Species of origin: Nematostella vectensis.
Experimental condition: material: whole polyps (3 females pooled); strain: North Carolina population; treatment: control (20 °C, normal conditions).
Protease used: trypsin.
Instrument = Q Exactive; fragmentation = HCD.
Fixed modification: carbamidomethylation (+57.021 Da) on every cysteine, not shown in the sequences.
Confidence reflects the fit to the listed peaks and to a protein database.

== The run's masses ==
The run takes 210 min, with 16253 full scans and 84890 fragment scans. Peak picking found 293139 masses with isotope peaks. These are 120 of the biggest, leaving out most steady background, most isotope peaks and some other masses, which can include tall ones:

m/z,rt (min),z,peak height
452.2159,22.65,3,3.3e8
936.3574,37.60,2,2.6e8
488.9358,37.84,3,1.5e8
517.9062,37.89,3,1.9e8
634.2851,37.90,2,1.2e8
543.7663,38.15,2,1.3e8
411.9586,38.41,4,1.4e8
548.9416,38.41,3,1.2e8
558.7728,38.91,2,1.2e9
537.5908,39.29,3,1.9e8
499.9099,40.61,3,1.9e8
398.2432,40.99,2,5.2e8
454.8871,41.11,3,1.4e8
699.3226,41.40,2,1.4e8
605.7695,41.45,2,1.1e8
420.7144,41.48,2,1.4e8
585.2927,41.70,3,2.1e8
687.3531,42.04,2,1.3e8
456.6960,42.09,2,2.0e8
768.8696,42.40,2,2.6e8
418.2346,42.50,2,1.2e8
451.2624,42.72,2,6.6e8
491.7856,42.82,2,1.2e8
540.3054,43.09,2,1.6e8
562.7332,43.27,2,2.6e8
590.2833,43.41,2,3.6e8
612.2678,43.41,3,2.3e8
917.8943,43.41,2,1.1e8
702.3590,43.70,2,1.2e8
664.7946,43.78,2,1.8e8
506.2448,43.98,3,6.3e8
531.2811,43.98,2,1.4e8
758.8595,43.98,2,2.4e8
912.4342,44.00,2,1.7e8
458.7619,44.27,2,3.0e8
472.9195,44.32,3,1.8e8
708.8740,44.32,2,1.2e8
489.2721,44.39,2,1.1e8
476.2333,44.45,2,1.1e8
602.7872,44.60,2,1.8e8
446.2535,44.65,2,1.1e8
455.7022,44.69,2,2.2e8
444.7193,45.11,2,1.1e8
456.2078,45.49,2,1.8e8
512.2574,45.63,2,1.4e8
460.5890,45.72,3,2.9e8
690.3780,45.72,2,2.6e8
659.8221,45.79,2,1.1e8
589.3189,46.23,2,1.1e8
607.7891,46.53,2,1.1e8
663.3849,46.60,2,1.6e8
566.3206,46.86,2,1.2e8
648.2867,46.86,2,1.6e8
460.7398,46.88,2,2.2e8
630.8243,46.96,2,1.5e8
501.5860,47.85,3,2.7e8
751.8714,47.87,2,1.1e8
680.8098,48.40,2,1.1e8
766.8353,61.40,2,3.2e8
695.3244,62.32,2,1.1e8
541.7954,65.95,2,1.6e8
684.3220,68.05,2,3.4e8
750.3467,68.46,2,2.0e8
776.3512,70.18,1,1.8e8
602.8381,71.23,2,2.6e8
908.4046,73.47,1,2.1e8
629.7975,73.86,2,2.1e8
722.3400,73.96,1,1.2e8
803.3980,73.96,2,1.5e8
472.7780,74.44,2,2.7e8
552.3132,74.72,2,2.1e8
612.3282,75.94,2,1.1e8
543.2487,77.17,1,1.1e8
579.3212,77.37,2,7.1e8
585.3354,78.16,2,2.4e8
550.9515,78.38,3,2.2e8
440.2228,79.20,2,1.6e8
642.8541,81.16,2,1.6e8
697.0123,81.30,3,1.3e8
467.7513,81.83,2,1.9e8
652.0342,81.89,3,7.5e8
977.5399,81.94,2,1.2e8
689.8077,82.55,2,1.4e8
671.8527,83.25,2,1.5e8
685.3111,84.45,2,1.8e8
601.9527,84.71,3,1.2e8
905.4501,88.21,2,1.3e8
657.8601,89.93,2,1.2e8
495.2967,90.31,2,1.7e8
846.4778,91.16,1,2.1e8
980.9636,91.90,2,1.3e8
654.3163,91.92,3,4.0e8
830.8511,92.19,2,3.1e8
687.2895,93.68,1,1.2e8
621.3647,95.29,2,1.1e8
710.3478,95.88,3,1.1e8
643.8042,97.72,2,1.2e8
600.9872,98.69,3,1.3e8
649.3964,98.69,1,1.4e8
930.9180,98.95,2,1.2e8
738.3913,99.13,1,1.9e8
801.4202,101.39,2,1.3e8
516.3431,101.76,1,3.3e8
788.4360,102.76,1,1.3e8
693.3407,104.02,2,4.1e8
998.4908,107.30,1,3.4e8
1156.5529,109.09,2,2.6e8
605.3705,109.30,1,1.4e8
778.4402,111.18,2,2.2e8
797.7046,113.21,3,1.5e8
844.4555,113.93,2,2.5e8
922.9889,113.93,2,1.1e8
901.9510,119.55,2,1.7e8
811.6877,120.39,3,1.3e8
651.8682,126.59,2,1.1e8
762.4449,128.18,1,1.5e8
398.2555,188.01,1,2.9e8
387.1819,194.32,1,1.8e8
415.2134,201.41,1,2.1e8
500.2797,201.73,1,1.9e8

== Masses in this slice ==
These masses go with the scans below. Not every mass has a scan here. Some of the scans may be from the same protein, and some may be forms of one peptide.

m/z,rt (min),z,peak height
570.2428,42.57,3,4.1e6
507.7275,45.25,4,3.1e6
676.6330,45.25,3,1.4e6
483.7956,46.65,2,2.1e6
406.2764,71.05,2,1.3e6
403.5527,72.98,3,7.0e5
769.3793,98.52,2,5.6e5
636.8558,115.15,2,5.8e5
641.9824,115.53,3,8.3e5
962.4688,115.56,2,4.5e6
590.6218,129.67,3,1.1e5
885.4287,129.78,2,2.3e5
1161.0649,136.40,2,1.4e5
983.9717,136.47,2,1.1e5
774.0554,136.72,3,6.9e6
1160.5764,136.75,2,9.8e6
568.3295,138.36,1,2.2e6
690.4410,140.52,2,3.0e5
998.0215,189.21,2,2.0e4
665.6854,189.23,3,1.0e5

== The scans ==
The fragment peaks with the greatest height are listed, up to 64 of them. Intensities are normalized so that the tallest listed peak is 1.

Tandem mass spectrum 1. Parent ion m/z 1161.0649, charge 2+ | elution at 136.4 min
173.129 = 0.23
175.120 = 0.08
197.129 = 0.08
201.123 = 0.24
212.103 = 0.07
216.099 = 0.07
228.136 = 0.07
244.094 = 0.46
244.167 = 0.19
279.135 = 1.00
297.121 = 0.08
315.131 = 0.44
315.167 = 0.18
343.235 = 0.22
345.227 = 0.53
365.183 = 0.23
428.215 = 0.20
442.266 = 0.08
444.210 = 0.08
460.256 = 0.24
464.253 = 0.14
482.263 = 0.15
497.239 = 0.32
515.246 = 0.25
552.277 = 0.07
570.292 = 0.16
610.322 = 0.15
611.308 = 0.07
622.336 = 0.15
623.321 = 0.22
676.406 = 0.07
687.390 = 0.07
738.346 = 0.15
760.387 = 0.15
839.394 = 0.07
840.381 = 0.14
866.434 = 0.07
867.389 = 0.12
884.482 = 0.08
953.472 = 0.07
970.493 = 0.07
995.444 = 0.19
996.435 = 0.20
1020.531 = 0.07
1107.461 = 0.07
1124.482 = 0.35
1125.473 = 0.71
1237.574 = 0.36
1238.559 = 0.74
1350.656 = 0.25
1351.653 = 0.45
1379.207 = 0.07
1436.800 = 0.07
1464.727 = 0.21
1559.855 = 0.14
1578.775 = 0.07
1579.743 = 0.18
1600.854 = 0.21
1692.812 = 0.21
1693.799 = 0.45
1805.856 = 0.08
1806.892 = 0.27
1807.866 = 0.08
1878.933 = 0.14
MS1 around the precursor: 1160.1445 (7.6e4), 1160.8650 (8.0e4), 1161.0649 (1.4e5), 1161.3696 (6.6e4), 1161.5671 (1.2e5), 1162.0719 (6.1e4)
Identified fragments: 175.120 -> y1, 345.227 -> y3, 460.256 -> y4, 623.321 -> y5, 738.346 -> y6, 867.389 -> y7, 996.435 -> y8, 1125.473 -> y9, 1238.559 -> y10, 1351.653 -> y11, 1464.727 -> y12, 1579.743 -> y13, 1693.799 -> y14, 1806.892 -> y15, 201.123 -> b2, 315.167 -> b3, 444.210 -> b4, 515.246 -> b5, 970.493 -> b9, 1107.461 -> y9-H2O, 497.239 -> b5-H2O, 610.322 -> b6-H2O, 611.308 -> b6-NH3, 839.394 -> b8-H2O, 840.381 -> b8-NH3, 953.472 -> b9-NH3, 173.129 -> a2, 216.099 -> internal NE-CO, 228.136 -> internal IN, 244.094 -> internal NE, 297.121 -> internal NEA-H2O, 315.131 -> internal NEA, 428.215 -> internal INEA
Match: SINEALNDLLIEEEDYN(deam)GLR
How sure: 99%
Other possibilities: none

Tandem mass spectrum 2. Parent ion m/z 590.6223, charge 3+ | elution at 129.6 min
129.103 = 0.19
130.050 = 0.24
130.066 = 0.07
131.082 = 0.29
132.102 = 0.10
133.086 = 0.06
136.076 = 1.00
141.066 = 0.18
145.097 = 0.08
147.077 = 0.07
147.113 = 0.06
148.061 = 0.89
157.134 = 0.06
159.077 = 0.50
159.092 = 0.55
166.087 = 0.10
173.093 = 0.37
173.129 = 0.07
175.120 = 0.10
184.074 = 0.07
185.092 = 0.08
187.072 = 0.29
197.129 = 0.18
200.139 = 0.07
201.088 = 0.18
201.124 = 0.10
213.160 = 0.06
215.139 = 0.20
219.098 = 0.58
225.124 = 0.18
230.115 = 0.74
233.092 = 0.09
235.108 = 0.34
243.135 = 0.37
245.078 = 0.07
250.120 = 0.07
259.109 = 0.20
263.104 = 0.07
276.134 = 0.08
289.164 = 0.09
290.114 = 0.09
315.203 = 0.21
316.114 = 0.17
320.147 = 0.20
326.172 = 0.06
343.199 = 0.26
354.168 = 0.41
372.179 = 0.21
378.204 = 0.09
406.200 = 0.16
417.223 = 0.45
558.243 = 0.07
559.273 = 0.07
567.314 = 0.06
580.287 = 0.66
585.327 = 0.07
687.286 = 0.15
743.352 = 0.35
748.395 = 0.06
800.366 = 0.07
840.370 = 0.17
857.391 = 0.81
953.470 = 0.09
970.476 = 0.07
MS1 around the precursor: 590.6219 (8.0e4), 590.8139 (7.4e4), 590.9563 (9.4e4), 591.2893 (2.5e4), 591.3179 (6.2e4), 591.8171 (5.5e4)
Identified fragments: 175.120 -> y1, 289.164 -> y2, 417.223 -> y3, 580.287 -> y4, 743.352 -> y5, 372.179 -> y5++, 857.391 -> y6, 970.476 -> y7, 187.072 -> b2, 316.114 -> b3, 558.243 -> b5, 687.286 -> b6, 800.366 -> b7, 840.370 -> y6-NH3, 159.077 -> a2, 136.076 -> imm(Y)
Match: ADELEELINYYQNR
How sure: 99%
Other possibilities: none

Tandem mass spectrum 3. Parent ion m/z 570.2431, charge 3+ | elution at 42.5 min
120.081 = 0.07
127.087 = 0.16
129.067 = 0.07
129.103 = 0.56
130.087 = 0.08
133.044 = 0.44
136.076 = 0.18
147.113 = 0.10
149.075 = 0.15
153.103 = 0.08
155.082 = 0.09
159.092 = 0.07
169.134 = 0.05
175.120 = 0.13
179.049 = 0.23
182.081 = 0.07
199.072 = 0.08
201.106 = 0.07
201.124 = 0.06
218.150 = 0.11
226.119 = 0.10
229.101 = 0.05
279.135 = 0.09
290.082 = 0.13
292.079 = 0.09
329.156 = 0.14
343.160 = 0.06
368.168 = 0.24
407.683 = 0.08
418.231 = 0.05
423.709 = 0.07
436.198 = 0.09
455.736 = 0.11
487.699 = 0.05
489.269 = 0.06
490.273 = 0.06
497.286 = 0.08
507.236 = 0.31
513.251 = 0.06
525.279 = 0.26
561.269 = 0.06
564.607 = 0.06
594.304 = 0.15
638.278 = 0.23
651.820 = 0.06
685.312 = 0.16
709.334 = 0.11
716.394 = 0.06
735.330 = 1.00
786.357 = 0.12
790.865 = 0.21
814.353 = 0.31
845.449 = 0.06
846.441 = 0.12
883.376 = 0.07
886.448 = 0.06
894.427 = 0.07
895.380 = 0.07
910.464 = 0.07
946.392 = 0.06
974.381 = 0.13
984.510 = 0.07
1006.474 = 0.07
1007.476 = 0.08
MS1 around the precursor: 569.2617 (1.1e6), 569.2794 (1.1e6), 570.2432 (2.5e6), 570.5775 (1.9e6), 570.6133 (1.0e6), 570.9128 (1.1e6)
Identified fragments: 147.113 -> y1, 735.330 -> y6, 368.168 -> y6++, 685.312 -> b7, 814.353 -> b8, 974.381 -> b9, 129.103 -> y1-H2O, 130.087 -> y1-NH3, 199.072 -> b2-H2O, 786.357 -> a8, 946.392 -> a9, 343.160 -> internal ENV, 133.044 -> imm(C(cam))
Match: SENVASPECSNEEEK
How sure: 65%
Other possibilities: none

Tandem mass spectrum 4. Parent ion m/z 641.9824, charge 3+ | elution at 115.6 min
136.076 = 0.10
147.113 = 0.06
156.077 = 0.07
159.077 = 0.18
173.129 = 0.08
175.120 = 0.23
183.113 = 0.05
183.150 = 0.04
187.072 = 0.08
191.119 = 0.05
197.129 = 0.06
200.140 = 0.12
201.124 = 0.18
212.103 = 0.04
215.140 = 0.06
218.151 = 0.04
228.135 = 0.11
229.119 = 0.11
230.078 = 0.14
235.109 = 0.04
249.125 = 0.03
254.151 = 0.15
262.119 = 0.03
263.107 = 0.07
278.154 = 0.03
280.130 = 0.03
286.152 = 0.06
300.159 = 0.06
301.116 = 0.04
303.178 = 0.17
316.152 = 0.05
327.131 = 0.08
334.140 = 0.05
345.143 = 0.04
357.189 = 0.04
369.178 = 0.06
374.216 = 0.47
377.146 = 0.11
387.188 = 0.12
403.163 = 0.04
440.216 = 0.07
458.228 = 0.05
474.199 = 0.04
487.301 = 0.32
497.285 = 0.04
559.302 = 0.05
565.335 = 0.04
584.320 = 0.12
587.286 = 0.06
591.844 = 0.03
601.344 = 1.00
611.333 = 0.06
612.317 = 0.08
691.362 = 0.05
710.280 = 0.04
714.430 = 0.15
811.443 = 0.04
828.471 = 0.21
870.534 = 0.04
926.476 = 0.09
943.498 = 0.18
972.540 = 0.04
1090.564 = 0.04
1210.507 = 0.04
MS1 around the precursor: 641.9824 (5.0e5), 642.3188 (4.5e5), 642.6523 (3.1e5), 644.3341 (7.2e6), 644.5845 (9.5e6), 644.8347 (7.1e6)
Identified fragments: 175.120 -> y1, 303.178 -> y2, 374.216 -> y3, 487.301 -> y4, 601.344 -> y5, 714.430 -> y6, 828.471 -> y7, 943.498 -> y8, 1090.564 -> y9, 159.077 -> b2, 387.188 -> b4, 458.228 -> b5, 1210.507 -> b11, 286.152 -> y2-NH3, 357.189 -> y3-NH3, 584.320 -> y5-NH3, 811.443 -> y7-NH3, 926.476 -> y8-NH3, 254.151 -> b3-H2O, 369.178 -> b4-H2O, 440.216 -> b5-H2O, 587.286 -> b6-H2O, 173.129 -> internal SI-CO, 183.113 -> internal SI-H2O, 187.072 -> internal DA, 200.140 -> internal NI-CO, 201.124 -> internal SI, 228.135 -> internal NI, 229.119 -> internal ID, 230.078 -> internal DN, 262.119 -> internal NF, 300.159 -> internal IDA, 316.152 -> internal SID, 334.140 -> internal DAF, 377.146 -> internal FDN
Match: ASIDAFDNFDNINLAQR
How sure: 99%
Other possibilities: none

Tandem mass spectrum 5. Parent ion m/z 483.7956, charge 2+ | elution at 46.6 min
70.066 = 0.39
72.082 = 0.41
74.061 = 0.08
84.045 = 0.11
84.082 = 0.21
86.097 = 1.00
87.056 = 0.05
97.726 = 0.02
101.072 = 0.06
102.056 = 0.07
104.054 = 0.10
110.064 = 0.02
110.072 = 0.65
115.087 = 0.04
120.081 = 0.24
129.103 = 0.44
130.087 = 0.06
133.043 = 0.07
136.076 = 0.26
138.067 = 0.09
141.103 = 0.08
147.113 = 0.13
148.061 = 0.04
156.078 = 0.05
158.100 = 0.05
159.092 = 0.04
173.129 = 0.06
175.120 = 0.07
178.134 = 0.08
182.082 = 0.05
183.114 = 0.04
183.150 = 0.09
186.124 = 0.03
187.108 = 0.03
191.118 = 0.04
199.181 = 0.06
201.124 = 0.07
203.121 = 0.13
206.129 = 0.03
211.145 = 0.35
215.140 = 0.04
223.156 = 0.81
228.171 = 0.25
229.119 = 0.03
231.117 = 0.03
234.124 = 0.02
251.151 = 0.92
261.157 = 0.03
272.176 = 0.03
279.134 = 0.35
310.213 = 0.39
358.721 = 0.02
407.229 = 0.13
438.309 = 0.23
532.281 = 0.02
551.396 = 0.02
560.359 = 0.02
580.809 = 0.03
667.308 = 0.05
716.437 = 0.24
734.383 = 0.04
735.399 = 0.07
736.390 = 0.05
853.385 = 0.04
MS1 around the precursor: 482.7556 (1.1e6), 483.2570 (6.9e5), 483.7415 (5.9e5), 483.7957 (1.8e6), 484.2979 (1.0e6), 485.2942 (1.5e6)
Identified fragments: 182.082 -> y1, 279.134 -> y2, 407.229 -> y3, 716.437 -> y6, 358.721 -> y6++, 251.151 -> b2, 560.359 -> b5, 223.156 -> a2, 183.150 -> internal LP-CO, 211.145 -> internal LP, 228.171 -> internal VK, 310.213 -> internal PLV, 438.309 -> internal PLVK, 70.066 -> imm(P), 72.082 -> imm(V), 84.082 -> imm(K-NH3), 86.097 -> imm(L/I), 110.072 -> imm(H), 136.076 -> imm(Y)
Match: HLPLVKPY
How sure: 80%
Other possibilities: none

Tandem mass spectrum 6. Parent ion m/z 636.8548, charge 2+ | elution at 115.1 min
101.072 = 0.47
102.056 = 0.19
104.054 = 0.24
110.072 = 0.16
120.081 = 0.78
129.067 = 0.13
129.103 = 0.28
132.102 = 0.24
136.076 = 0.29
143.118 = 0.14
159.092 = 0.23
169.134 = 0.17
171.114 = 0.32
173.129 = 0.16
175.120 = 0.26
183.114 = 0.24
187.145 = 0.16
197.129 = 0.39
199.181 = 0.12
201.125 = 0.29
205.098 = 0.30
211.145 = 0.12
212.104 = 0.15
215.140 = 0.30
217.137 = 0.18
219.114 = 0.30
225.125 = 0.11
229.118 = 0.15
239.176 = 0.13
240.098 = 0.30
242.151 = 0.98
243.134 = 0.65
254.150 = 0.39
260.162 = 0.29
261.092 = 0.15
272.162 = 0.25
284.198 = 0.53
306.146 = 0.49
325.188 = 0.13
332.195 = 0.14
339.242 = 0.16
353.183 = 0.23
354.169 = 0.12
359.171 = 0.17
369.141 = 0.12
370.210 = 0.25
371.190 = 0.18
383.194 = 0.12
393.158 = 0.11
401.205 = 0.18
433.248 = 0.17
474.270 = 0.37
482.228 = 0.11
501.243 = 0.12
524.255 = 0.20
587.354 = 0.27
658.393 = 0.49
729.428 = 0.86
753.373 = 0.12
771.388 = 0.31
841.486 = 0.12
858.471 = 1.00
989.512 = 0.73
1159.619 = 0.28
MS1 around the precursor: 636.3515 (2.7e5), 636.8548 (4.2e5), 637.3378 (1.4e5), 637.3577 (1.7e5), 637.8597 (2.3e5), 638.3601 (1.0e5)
Identified fragments: 175.120 -> y1, 474.270 -> y4, 587.354 -> y5, 658.393 -> y6, 729.428 -> y7, 858.471 -> y8, 989.512 -> y9, 1159.619 -> y11, 171.114 -> b2, 284.198 -> b3, 143.118 -> a2, 242.151 -> internal ALG, 102.056 -> imm(E), 104.054 -> imm(M)
Match: IGLMEAALGLER
How sure: 99%
Other possibilities: none

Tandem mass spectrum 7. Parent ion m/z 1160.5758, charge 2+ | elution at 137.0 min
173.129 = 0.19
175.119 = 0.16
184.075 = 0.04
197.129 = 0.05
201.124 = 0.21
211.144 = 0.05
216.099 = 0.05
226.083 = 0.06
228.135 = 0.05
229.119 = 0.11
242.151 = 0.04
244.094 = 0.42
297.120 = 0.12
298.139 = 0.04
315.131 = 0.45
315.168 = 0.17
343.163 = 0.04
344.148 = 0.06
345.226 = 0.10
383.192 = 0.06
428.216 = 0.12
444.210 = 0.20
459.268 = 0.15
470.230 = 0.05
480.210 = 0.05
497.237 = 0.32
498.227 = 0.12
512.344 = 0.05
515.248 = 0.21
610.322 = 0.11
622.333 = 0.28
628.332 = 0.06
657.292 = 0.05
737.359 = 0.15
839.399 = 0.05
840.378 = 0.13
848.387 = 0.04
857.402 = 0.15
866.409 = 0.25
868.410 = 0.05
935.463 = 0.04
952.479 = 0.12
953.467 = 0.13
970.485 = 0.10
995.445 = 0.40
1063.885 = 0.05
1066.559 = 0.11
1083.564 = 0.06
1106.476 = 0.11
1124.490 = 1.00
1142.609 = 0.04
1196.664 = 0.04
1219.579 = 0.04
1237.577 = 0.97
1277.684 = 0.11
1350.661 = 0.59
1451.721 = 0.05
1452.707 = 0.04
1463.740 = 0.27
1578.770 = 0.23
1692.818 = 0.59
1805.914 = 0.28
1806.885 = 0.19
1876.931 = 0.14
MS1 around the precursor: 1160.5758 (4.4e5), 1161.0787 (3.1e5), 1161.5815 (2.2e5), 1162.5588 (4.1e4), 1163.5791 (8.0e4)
Against scan 1, the neutral mass is about 0.98 Da lighter. The peaks in common include scan 1's b2, b3, b4, b5, b9, y1 and y3. Moved by the same mass: that scan's y4 to 459.268, y5 to 622.333, y6 to 737.359, y7 to 866.409, y8 to 995.445.
Identified fragments: 175.119 -> y1, 345.226 -> y3, 459.268 -> y4, 622.333 -> y5, 737.359 -> y6, 866.409 -> y7, 995.445 -> y8, 1124.490 -> y9, 1237.577 -> y10, 1350.661 -> y11, 1463.740 -> y12, 1578.770 -> y13, 1692.818 -> y14, 1876.931 -> y16, 201.124 -> b2, 315.168 -> b3, 444.210 -> b4, 515.248 -> b5, 628.332 -> b6, 857.402 -> b8, 970.485 -> b9, 1083.564 -> b10, 1196.664 -> b11, 848.387 -> y7-H2O, 1106.476 -> y9-H2O, 298.139 -> b3-NH3, 497.237 -> b5-H2O, 610.322 -> b6-H2O, 839.399 -> b8-H2O, 840.378 -> b8-NH3, 952.479 -> b9-H2O, 953.467 -> b9-NH3, 173.129 -> a2, 216.099 -> internal NE-CO, 226.083 -> internal NE-H2O, 228.135 -> internal IN, 229.119 -> internal DL, 244.094 -> internal NE, 297.120 -> internal NEA-H2O, 315.131 -> internal NEA, 343.163 -> internal LND, 428.216 -> internal INEA
Match: SINEALNDLLIEEEDYNGLR
How sure: 99%
Other possibilities: none

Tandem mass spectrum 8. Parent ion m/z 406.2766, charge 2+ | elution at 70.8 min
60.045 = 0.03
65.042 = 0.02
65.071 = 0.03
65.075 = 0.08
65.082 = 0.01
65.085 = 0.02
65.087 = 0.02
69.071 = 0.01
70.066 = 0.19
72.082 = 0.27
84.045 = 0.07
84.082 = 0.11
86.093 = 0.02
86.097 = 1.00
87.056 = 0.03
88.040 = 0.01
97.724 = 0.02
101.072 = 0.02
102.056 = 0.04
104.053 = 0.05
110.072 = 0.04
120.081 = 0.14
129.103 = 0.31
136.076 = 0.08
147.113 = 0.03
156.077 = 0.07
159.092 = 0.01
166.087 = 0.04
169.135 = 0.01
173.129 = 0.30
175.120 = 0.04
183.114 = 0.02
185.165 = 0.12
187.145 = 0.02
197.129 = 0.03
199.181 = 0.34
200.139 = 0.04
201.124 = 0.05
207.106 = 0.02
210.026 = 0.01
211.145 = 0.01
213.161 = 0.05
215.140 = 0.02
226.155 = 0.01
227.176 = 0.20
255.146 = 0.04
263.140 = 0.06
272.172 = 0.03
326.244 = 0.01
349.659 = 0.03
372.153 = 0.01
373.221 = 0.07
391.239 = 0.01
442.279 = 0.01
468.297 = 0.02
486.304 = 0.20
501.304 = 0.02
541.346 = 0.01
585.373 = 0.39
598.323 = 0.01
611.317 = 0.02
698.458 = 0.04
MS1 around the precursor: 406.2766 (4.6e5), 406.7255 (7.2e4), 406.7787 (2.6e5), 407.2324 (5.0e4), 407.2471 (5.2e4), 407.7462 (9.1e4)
Identified fragments: 175.120 -> y1, 272.172 -> y2, 373.221 -> y3, 486.304 -> y4, 585.373 -> y5, 698.458 -> y6, 227.176 -> b2, 326.244 -> b3, 255.146 -> y2-NH3, 468.297 -> y4-H2O, 199.181 -> a2, 185.165 -> internal LV-CO, 187.145 -> internal LT-CO, 197.129 -> internal LT-H2O, 213.161 -> internal LV, 215.140 -> internal LT, 70.066 -> imm(P), 72.082 -> imm(V), 86.097 -> imm(L/I)
Match: LLVLTPR
How sure: 99%
Other possibilities: none

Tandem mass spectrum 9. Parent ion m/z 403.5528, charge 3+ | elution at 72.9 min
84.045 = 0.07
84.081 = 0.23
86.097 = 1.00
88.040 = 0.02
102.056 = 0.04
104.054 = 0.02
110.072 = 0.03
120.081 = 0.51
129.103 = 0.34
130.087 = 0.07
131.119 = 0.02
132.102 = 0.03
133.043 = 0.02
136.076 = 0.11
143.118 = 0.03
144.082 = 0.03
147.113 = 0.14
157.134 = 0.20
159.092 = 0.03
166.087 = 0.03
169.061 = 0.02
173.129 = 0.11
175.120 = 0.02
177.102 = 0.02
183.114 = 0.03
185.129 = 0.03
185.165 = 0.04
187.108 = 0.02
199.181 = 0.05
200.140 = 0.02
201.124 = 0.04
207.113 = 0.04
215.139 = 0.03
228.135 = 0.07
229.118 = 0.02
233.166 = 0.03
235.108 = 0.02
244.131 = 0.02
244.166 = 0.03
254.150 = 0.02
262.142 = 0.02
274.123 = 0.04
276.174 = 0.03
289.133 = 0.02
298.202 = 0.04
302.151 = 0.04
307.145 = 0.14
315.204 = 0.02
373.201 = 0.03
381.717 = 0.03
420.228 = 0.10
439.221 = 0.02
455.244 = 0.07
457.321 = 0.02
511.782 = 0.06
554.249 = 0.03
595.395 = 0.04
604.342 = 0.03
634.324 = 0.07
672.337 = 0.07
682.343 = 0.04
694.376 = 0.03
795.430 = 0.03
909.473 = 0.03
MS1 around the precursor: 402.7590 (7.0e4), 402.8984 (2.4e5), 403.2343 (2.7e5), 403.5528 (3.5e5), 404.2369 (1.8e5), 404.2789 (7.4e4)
Identified fragments: 147.113 -> y1, 307.145 -> y2, 420.228 -> y3, 634.324 -> y5, 381.717 -> y6++, 909.473 -> y7, 455.244 -> y7++, 511.782 -> y8++, 129.103 -> y1-H2O, 130.087 -> y1-NH3, 289.133 -> y2-H2O, 373.201 -> y6-NH3++, 169.061 -> b2-H2O, 672.337 -> b6-H2O, 102.056 -> a1, 244.131 -> internal KD, 274.123 -> internal IC, 84.045 -> imm(E-H2O), 84.081 -> imm(K-NH3), 86.097 -> imm(L/I), 88.040 -> imm(D), 120.081 -> imm(F), 133.043 -> imm(C(cam))
Match: EGLFKDVICK
How sure: 99%
Other possibilities: none
Looks chimeric with: ALLNLKDYEK, charge 3, m/z 402.90; its peaks: 185.129 -> b2, 439.221 -> y3, 554.249 -> y4, 682.343 -> y5, 795.430 -> y6

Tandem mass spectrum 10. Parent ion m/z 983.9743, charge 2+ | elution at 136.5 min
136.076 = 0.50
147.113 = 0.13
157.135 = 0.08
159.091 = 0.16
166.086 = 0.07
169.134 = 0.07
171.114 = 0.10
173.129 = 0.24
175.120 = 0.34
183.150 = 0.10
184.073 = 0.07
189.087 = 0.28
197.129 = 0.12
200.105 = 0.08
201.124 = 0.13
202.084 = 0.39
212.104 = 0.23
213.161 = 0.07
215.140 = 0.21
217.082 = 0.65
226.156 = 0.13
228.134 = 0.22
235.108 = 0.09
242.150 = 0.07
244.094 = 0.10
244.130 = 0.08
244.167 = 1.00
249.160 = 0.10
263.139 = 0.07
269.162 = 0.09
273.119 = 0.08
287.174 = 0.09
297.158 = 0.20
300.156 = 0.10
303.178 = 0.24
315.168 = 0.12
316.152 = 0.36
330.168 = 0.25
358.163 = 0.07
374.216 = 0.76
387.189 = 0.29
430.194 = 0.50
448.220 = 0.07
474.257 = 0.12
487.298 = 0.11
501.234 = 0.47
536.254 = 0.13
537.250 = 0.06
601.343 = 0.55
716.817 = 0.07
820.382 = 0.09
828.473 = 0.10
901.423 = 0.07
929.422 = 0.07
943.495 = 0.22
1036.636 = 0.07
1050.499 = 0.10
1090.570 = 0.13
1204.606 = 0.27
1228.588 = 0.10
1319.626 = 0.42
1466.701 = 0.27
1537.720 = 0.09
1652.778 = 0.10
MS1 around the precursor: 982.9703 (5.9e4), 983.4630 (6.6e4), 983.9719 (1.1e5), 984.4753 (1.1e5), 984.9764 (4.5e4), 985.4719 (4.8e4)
Against scan 4, the neutral mass is about 43.01 Da heavier. Recurring here: scan 4's y1, y2, y3, y4, y5, y7, y8 and y9. Moved by the same mass: scan 4's b2 to 202.084, b4 to 430.194, b5 to 501.234.
Identified fragments: 175.120 -> y1, 303.178 -> y2, 374.216 -> y3, 487.298 -> y4, 601.343 -> y5, 828.473 -> y7, 943.495 -> y8, 1090.570 -> y9, 1204.606 -> y10, 1319.626 -> y11, 1466.701 -> y12, 1537.720 -> y13, 1652.778 -> y14, 202.084 -> b2, 315.168 -> b3, 430.194 -> b4, 501.234 -> b5, 184.073 -> b2-H2O, 297.158 -> b3-H2O, 287.174 -> a3, 173.129 -> internal SI-CO, 200.105 -> internal AQ, 201.124 -> internal SI, 228.134 -> internal NI, 300.156 -> internal IDA, 316.152 -> internal SID, 387.189 -> internal SIDA
Match: (carb)-ASIDAFDNFDNINLAQR
How sure: 90%
Other possibilities: none

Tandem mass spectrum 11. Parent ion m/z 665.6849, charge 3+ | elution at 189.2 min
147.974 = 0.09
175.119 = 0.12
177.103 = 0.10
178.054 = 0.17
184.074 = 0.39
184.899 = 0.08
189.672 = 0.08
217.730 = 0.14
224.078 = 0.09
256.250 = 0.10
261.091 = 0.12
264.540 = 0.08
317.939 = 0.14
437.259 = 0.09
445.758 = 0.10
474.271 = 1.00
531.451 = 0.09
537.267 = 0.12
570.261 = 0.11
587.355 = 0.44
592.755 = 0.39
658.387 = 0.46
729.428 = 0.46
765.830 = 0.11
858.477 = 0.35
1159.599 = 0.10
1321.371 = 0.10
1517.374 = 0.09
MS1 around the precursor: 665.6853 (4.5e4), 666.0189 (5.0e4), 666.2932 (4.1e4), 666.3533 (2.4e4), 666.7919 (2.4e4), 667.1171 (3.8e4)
Relative to scan 6, the neutral mass is about 722.34 Da heavier. Shared peaks include scan 6's y1, y4, y5, y6, y7, y8 and y11.
Identified fragments: 175.119 -> y1, 474.271 -> y4, 587.355 -> y5, 658.387 -> y6, 729.428 -> y7, 858.477 -> y8, 1159.599 -> y11, 177.103 -> a2, 261.091 -> internal ME
Match: GFFEELIGLMEAALGLER
How sure: 90%
Other possibilities: none

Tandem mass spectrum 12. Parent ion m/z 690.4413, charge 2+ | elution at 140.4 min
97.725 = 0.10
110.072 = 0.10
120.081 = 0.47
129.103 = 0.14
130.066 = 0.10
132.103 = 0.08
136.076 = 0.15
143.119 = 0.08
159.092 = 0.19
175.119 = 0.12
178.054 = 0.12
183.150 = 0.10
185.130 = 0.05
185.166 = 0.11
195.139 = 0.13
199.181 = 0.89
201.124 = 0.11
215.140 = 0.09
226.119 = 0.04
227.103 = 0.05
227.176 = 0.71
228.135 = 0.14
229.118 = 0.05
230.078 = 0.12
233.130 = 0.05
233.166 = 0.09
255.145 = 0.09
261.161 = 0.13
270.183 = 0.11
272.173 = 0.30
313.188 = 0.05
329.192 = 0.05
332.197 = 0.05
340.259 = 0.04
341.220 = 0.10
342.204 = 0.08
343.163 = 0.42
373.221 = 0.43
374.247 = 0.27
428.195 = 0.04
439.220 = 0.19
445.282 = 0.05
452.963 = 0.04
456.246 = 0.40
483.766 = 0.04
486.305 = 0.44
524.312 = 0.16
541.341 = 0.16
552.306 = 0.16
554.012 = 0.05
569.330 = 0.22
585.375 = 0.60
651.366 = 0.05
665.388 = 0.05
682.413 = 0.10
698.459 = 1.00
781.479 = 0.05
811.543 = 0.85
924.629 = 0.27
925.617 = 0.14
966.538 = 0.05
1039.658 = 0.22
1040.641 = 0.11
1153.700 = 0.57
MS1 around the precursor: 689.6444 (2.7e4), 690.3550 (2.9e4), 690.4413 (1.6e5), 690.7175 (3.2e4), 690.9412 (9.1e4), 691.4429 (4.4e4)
Relative to scan 8, this peptide measures about 568.33 Da heavier. Shared peaks include scan 8's b2, y1, y2, y3, y4, y5 and y6.
Identified fragments: 175.119 -> y1, 272.173 -> y2, 373.221 -> y3, 486.305 -> y4, 585.375 -> y5, 698.459 -> y6, 811.543 -> y7, 924.629 -> y8, 1039.658 -> y9, 1153.700 -> y10, 227.176 -> b2, 341.220 -> b3, 456.246 -> b4, 569.330 -> b5, 682.413 -> b6, 255.145 -> y2-NH3, 439.220 -> b4-NH3, 552.306 -> b5-NH3, 665.388 -> b6-NH3, 199.181 -> a2, 541.341 -> a5, 201.124 -> internal DL-CO, 215.140 -> internal LT, 228.135 -> internal LN, 229.118 -> internal DL, 230.078 -> internal ND, 340.259 -> internal LLL, 342.204 -> internal DLL, 343.163 -> internal LND
Match: LLNDLLLVLTPR
How sure: 99%
Other possibilities: none

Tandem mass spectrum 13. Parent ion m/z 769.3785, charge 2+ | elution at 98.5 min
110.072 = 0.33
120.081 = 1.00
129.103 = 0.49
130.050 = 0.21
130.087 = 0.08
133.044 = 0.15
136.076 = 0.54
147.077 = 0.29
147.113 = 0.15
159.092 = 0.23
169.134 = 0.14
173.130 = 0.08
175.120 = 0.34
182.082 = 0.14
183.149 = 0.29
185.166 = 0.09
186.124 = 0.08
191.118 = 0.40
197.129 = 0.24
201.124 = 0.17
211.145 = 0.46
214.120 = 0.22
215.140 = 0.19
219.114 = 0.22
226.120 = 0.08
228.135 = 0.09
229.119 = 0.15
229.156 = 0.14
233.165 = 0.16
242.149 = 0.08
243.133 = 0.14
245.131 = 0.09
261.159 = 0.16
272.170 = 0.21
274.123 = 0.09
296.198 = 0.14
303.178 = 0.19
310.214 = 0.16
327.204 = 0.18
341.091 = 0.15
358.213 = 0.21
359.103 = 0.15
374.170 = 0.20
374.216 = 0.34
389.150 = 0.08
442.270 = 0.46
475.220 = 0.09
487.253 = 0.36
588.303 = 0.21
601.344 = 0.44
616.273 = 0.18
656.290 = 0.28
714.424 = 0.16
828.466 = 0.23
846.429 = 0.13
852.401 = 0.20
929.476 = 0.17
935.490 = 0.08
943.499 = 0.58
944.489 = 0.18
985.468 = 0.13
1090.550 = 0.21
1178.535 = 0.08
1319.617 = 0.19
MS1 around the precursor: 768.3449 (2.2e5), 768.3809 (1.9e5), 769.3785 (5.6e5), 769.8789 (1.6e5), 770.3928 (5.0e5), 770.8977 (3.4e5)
Compared with scan 4, the neutral mass is about 386.18 Da lighter. Shared peaks include that scan's y1, y2, y3, y5, y6, y7, y8 and y9.
Identified fragments: 175.120 -> y1, 303.178 -> y2, 374.216 -> y3, 601.344 -> y5, 714.424 -> y6, 828.466 -> y7, 943.499 -> y8, 1090.550 -> y9, 1319.617 -> y11, 219.114 -> b2, 191.118 -> a2, 120.081 -> imm(F)
Match: AFDNFDNINLAQR
How sure: 99%
Other possibilities: none

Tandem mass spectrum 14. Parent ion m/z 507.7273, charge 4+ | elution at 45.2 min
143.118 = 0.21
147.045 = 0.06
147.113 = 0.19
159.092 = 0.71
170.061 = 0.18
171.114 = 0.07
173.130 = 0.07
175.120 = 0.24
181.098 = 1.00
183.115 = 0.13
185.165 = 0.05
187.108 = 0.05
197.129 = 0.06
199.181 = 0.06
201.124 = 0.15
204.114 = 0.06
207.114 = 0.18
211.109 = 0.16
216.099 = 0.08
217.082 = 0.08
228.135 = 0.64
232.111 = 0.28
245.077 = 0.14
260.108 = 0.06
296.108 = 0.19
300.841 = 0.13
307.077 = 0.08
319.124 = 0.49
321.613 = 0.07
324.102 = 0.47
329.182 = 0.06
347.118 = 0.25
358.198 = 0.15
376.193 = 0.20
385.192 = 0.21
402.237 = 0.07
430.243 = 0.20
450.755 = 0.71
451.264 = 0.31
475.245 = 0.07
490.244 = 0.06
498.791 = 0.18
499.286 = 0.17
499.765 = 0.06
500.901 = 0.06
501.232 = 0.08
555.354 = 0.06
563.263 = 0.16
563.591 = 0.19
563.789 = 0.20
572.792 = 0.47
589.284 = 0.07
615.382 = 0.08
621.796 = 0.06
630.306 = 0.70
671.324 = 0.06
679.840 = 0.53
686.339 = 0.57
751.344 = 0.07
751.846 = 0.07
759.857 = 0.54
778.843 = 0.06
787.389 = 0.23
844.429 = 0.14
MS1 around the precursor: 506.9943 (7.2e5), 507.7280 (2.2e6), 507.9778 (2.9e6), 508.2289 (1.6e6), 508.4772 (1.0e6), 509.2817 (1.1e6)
Identified fragments: 175.120 -> y1, 430.243 -> y4, 358.198 -> y6++, 450.755 -> y8++, 300.841 -> y8+++, 572.792 -> y10++, 630.306 -> y11++, 679.840 -> y12++, 759.857 -> y13++, 324.102 -> b2, 207.114 -> y4-NH3++, 563.789 -> y10-H2O++, 621.796 -> y11-NH3++, 671.324 -> y12-NH3++, 751.344 -> y13-NH3++, 296.108 -> a2, 217.082 -> internal DE-CO, 232.111 -> internal CV-CO, 245.077 -> internal DE, 260.108 -> internal CV, 319.124 -> internal CW-CO, 347.118 -> internal CW, 159.092 -> imm(W), 751.846 -> y13-NH3++ M+1
Match: YCWCVDEDGKERPGTR
How sure: 99%
Other possibilities: none

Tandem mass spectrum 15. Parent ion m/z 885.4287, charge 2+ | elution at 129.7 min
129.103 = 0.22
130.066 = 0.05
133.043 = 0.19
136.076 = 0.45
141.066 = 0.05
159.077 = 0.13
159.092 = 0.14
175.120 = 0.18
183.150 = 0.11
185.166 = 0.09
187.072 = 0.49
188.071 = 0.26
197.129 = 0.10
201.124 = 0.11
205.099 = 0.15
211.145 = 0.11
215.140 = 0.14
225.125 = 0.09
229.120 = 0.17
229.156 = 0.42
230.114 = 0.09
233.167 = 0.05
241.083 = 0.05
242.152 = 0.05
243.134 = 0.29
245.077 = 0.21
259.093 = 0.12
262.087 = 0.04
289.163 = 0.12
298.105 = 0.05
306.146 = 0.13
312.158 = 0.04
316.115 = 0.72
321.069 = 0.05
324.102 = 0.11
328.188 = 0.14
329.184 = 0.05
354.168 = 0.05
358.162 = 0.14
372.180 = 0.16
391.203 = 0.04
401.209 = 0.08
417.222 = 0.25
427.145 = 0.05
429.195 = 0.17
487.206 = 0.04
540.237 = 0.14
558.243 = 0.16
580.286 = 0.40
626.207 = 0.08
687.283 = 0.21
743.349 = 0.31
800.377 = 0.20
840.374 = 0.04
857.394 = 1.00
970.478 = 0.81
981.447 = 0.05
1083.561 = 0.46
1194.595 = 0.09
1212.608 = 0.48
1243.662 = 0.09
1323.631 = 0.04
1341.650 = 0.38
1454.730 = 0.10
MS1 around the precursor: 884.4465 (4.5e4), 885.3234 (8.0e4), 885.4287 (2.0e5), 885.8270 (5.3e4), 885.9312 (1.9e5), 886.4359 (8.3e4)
The same neutral mass as scan 2, at another charge and at about the same time. Shared peaks include scan 2's b7, y1, y2, y3, y4, y5, y6 and y7.
Identified fragments: 175.120 -> y1, 289.163 -> y2, 417.222 -> y3, 580.286 -> y4, 743.349 -> y5, 857.394 -> y6, 970.478 -> y7, 1083.561 -> y8, 1212.608 -> y9, 1341.650 -> y10, 1454.730 -> y11, 187.072 -> b2, 316.115 -> b3, 429.195 -> b4, 558.243 -> b5, 687.283 -> b6, 800.377 -> b7, 840.374 -> y6-NH3, 1194.595 -> y9-H2O, 1323.631 -> y10-H2O, 298.105 -> b3-H2O, 540.237 -> b5-H2O, 159.077 -> a2, 215.140 -> internal EL-CO, 225.125 -> internal EL-H2O, 241.083 -> internal EE-H2O, 243.134 -> internal EL, 245.077 -> internal DE, 259.093 -> internal EE, 354.168 -> internal ELE-H2O, 358.162 -> internal DEL, 372.180 -> internal ELE, 487.206 -> internal DELE, 136.076 -> imm(Y)
Match: ADELEELINYYQNR
How sure: 99%
Other possibilities: none

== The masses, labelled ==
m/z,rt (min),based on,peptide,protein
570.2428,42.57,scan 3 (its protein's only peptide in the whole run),SENVASPECSNEEEK (uncertain),"Uncharacterized protein (A7SIU3), if the peptide is right (rests on one peptide)"
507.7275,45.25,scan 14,YCWCVDEDGKERPGTR,Thyroglobulin type-1 domain-containing protein (A7S7C2)
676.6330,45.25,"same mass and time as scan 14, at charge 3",YCWCVDEDGKERPGTR,Thyroglobulin type-1 domain-containing protein (A7S7C2)
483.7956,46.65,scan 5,HLPLVKPY (uncertain),"Clathrin heavy chain (A7RVC0), if the peptide is right"
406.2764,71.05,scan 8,LLVLTPR,Clathrin heavy chain (A7RVC0)
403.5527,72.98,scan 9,EGLFKDVICK,Clathrin heavy chain (A7RVC0)
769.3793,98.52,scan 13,AFDNFDNINLAQR,Clathrin heavy chain (A7RVC0)
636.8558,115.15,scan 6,IGLMEAALGLER,Clathrin heavy chain (A7RVC0)
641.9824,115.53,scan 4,ASIDAFDNFDNINLAQR,Clathrin heavy chain (A7RVC0)
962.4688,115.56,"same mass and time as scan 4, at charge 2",ASIDAFDNFDNINLAQR,Clathrin heavy chain (A7RVC0)
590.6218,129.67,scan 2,ADELEELINYYQNR,Clathrin heavy chain (A7RVC0)
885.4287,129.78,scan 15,ADELEELINYYQNR,Clathrin heavy chain (A7RVC0)
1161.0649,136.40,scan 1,SINEALNDLLIEEEDYN(deam)GLR,Clathrin heavy chain (A7RVC0)
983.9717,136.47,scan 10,(carb)-ASIDAFDNFDNINLAQR,Clathrin heavy chain (A7RVC0)
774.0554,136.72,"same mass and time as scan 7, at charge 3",SINEALNDLLIEEEDYNGLR,Clathrin heavy chain (A7RVC0)
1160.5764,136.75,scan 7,SINEALNDLLIEEEDYNGLR,Clathrin heavy chain (A7RVC0)
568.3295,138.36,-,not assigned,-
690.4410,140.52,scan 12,LLNDLLLVLTPR,Clathrin heavy chain (A7RVC0)
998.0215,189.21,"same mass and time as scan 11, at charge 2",GFFEELIGLMEAALGLER,Clathrin heavy chain (A7RVC0)
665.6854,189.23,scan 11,GFFEELIGLMEAALGLER,Clathrin heavy chain (A7RVC0)

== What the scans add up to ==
- Scans 1, 2, 4, 6, 7, 8, 9, 10, 11, 12, 13 and 15: 9 peptides of Clathrin heavy chain (NEMVEDRAFT_v1g163153, A7RVC0). These scans cover residues 1281-1312, 1389-1398, 1419-1430 and 1463-1499 of its 1677 residues. Scan 5 may belong here too.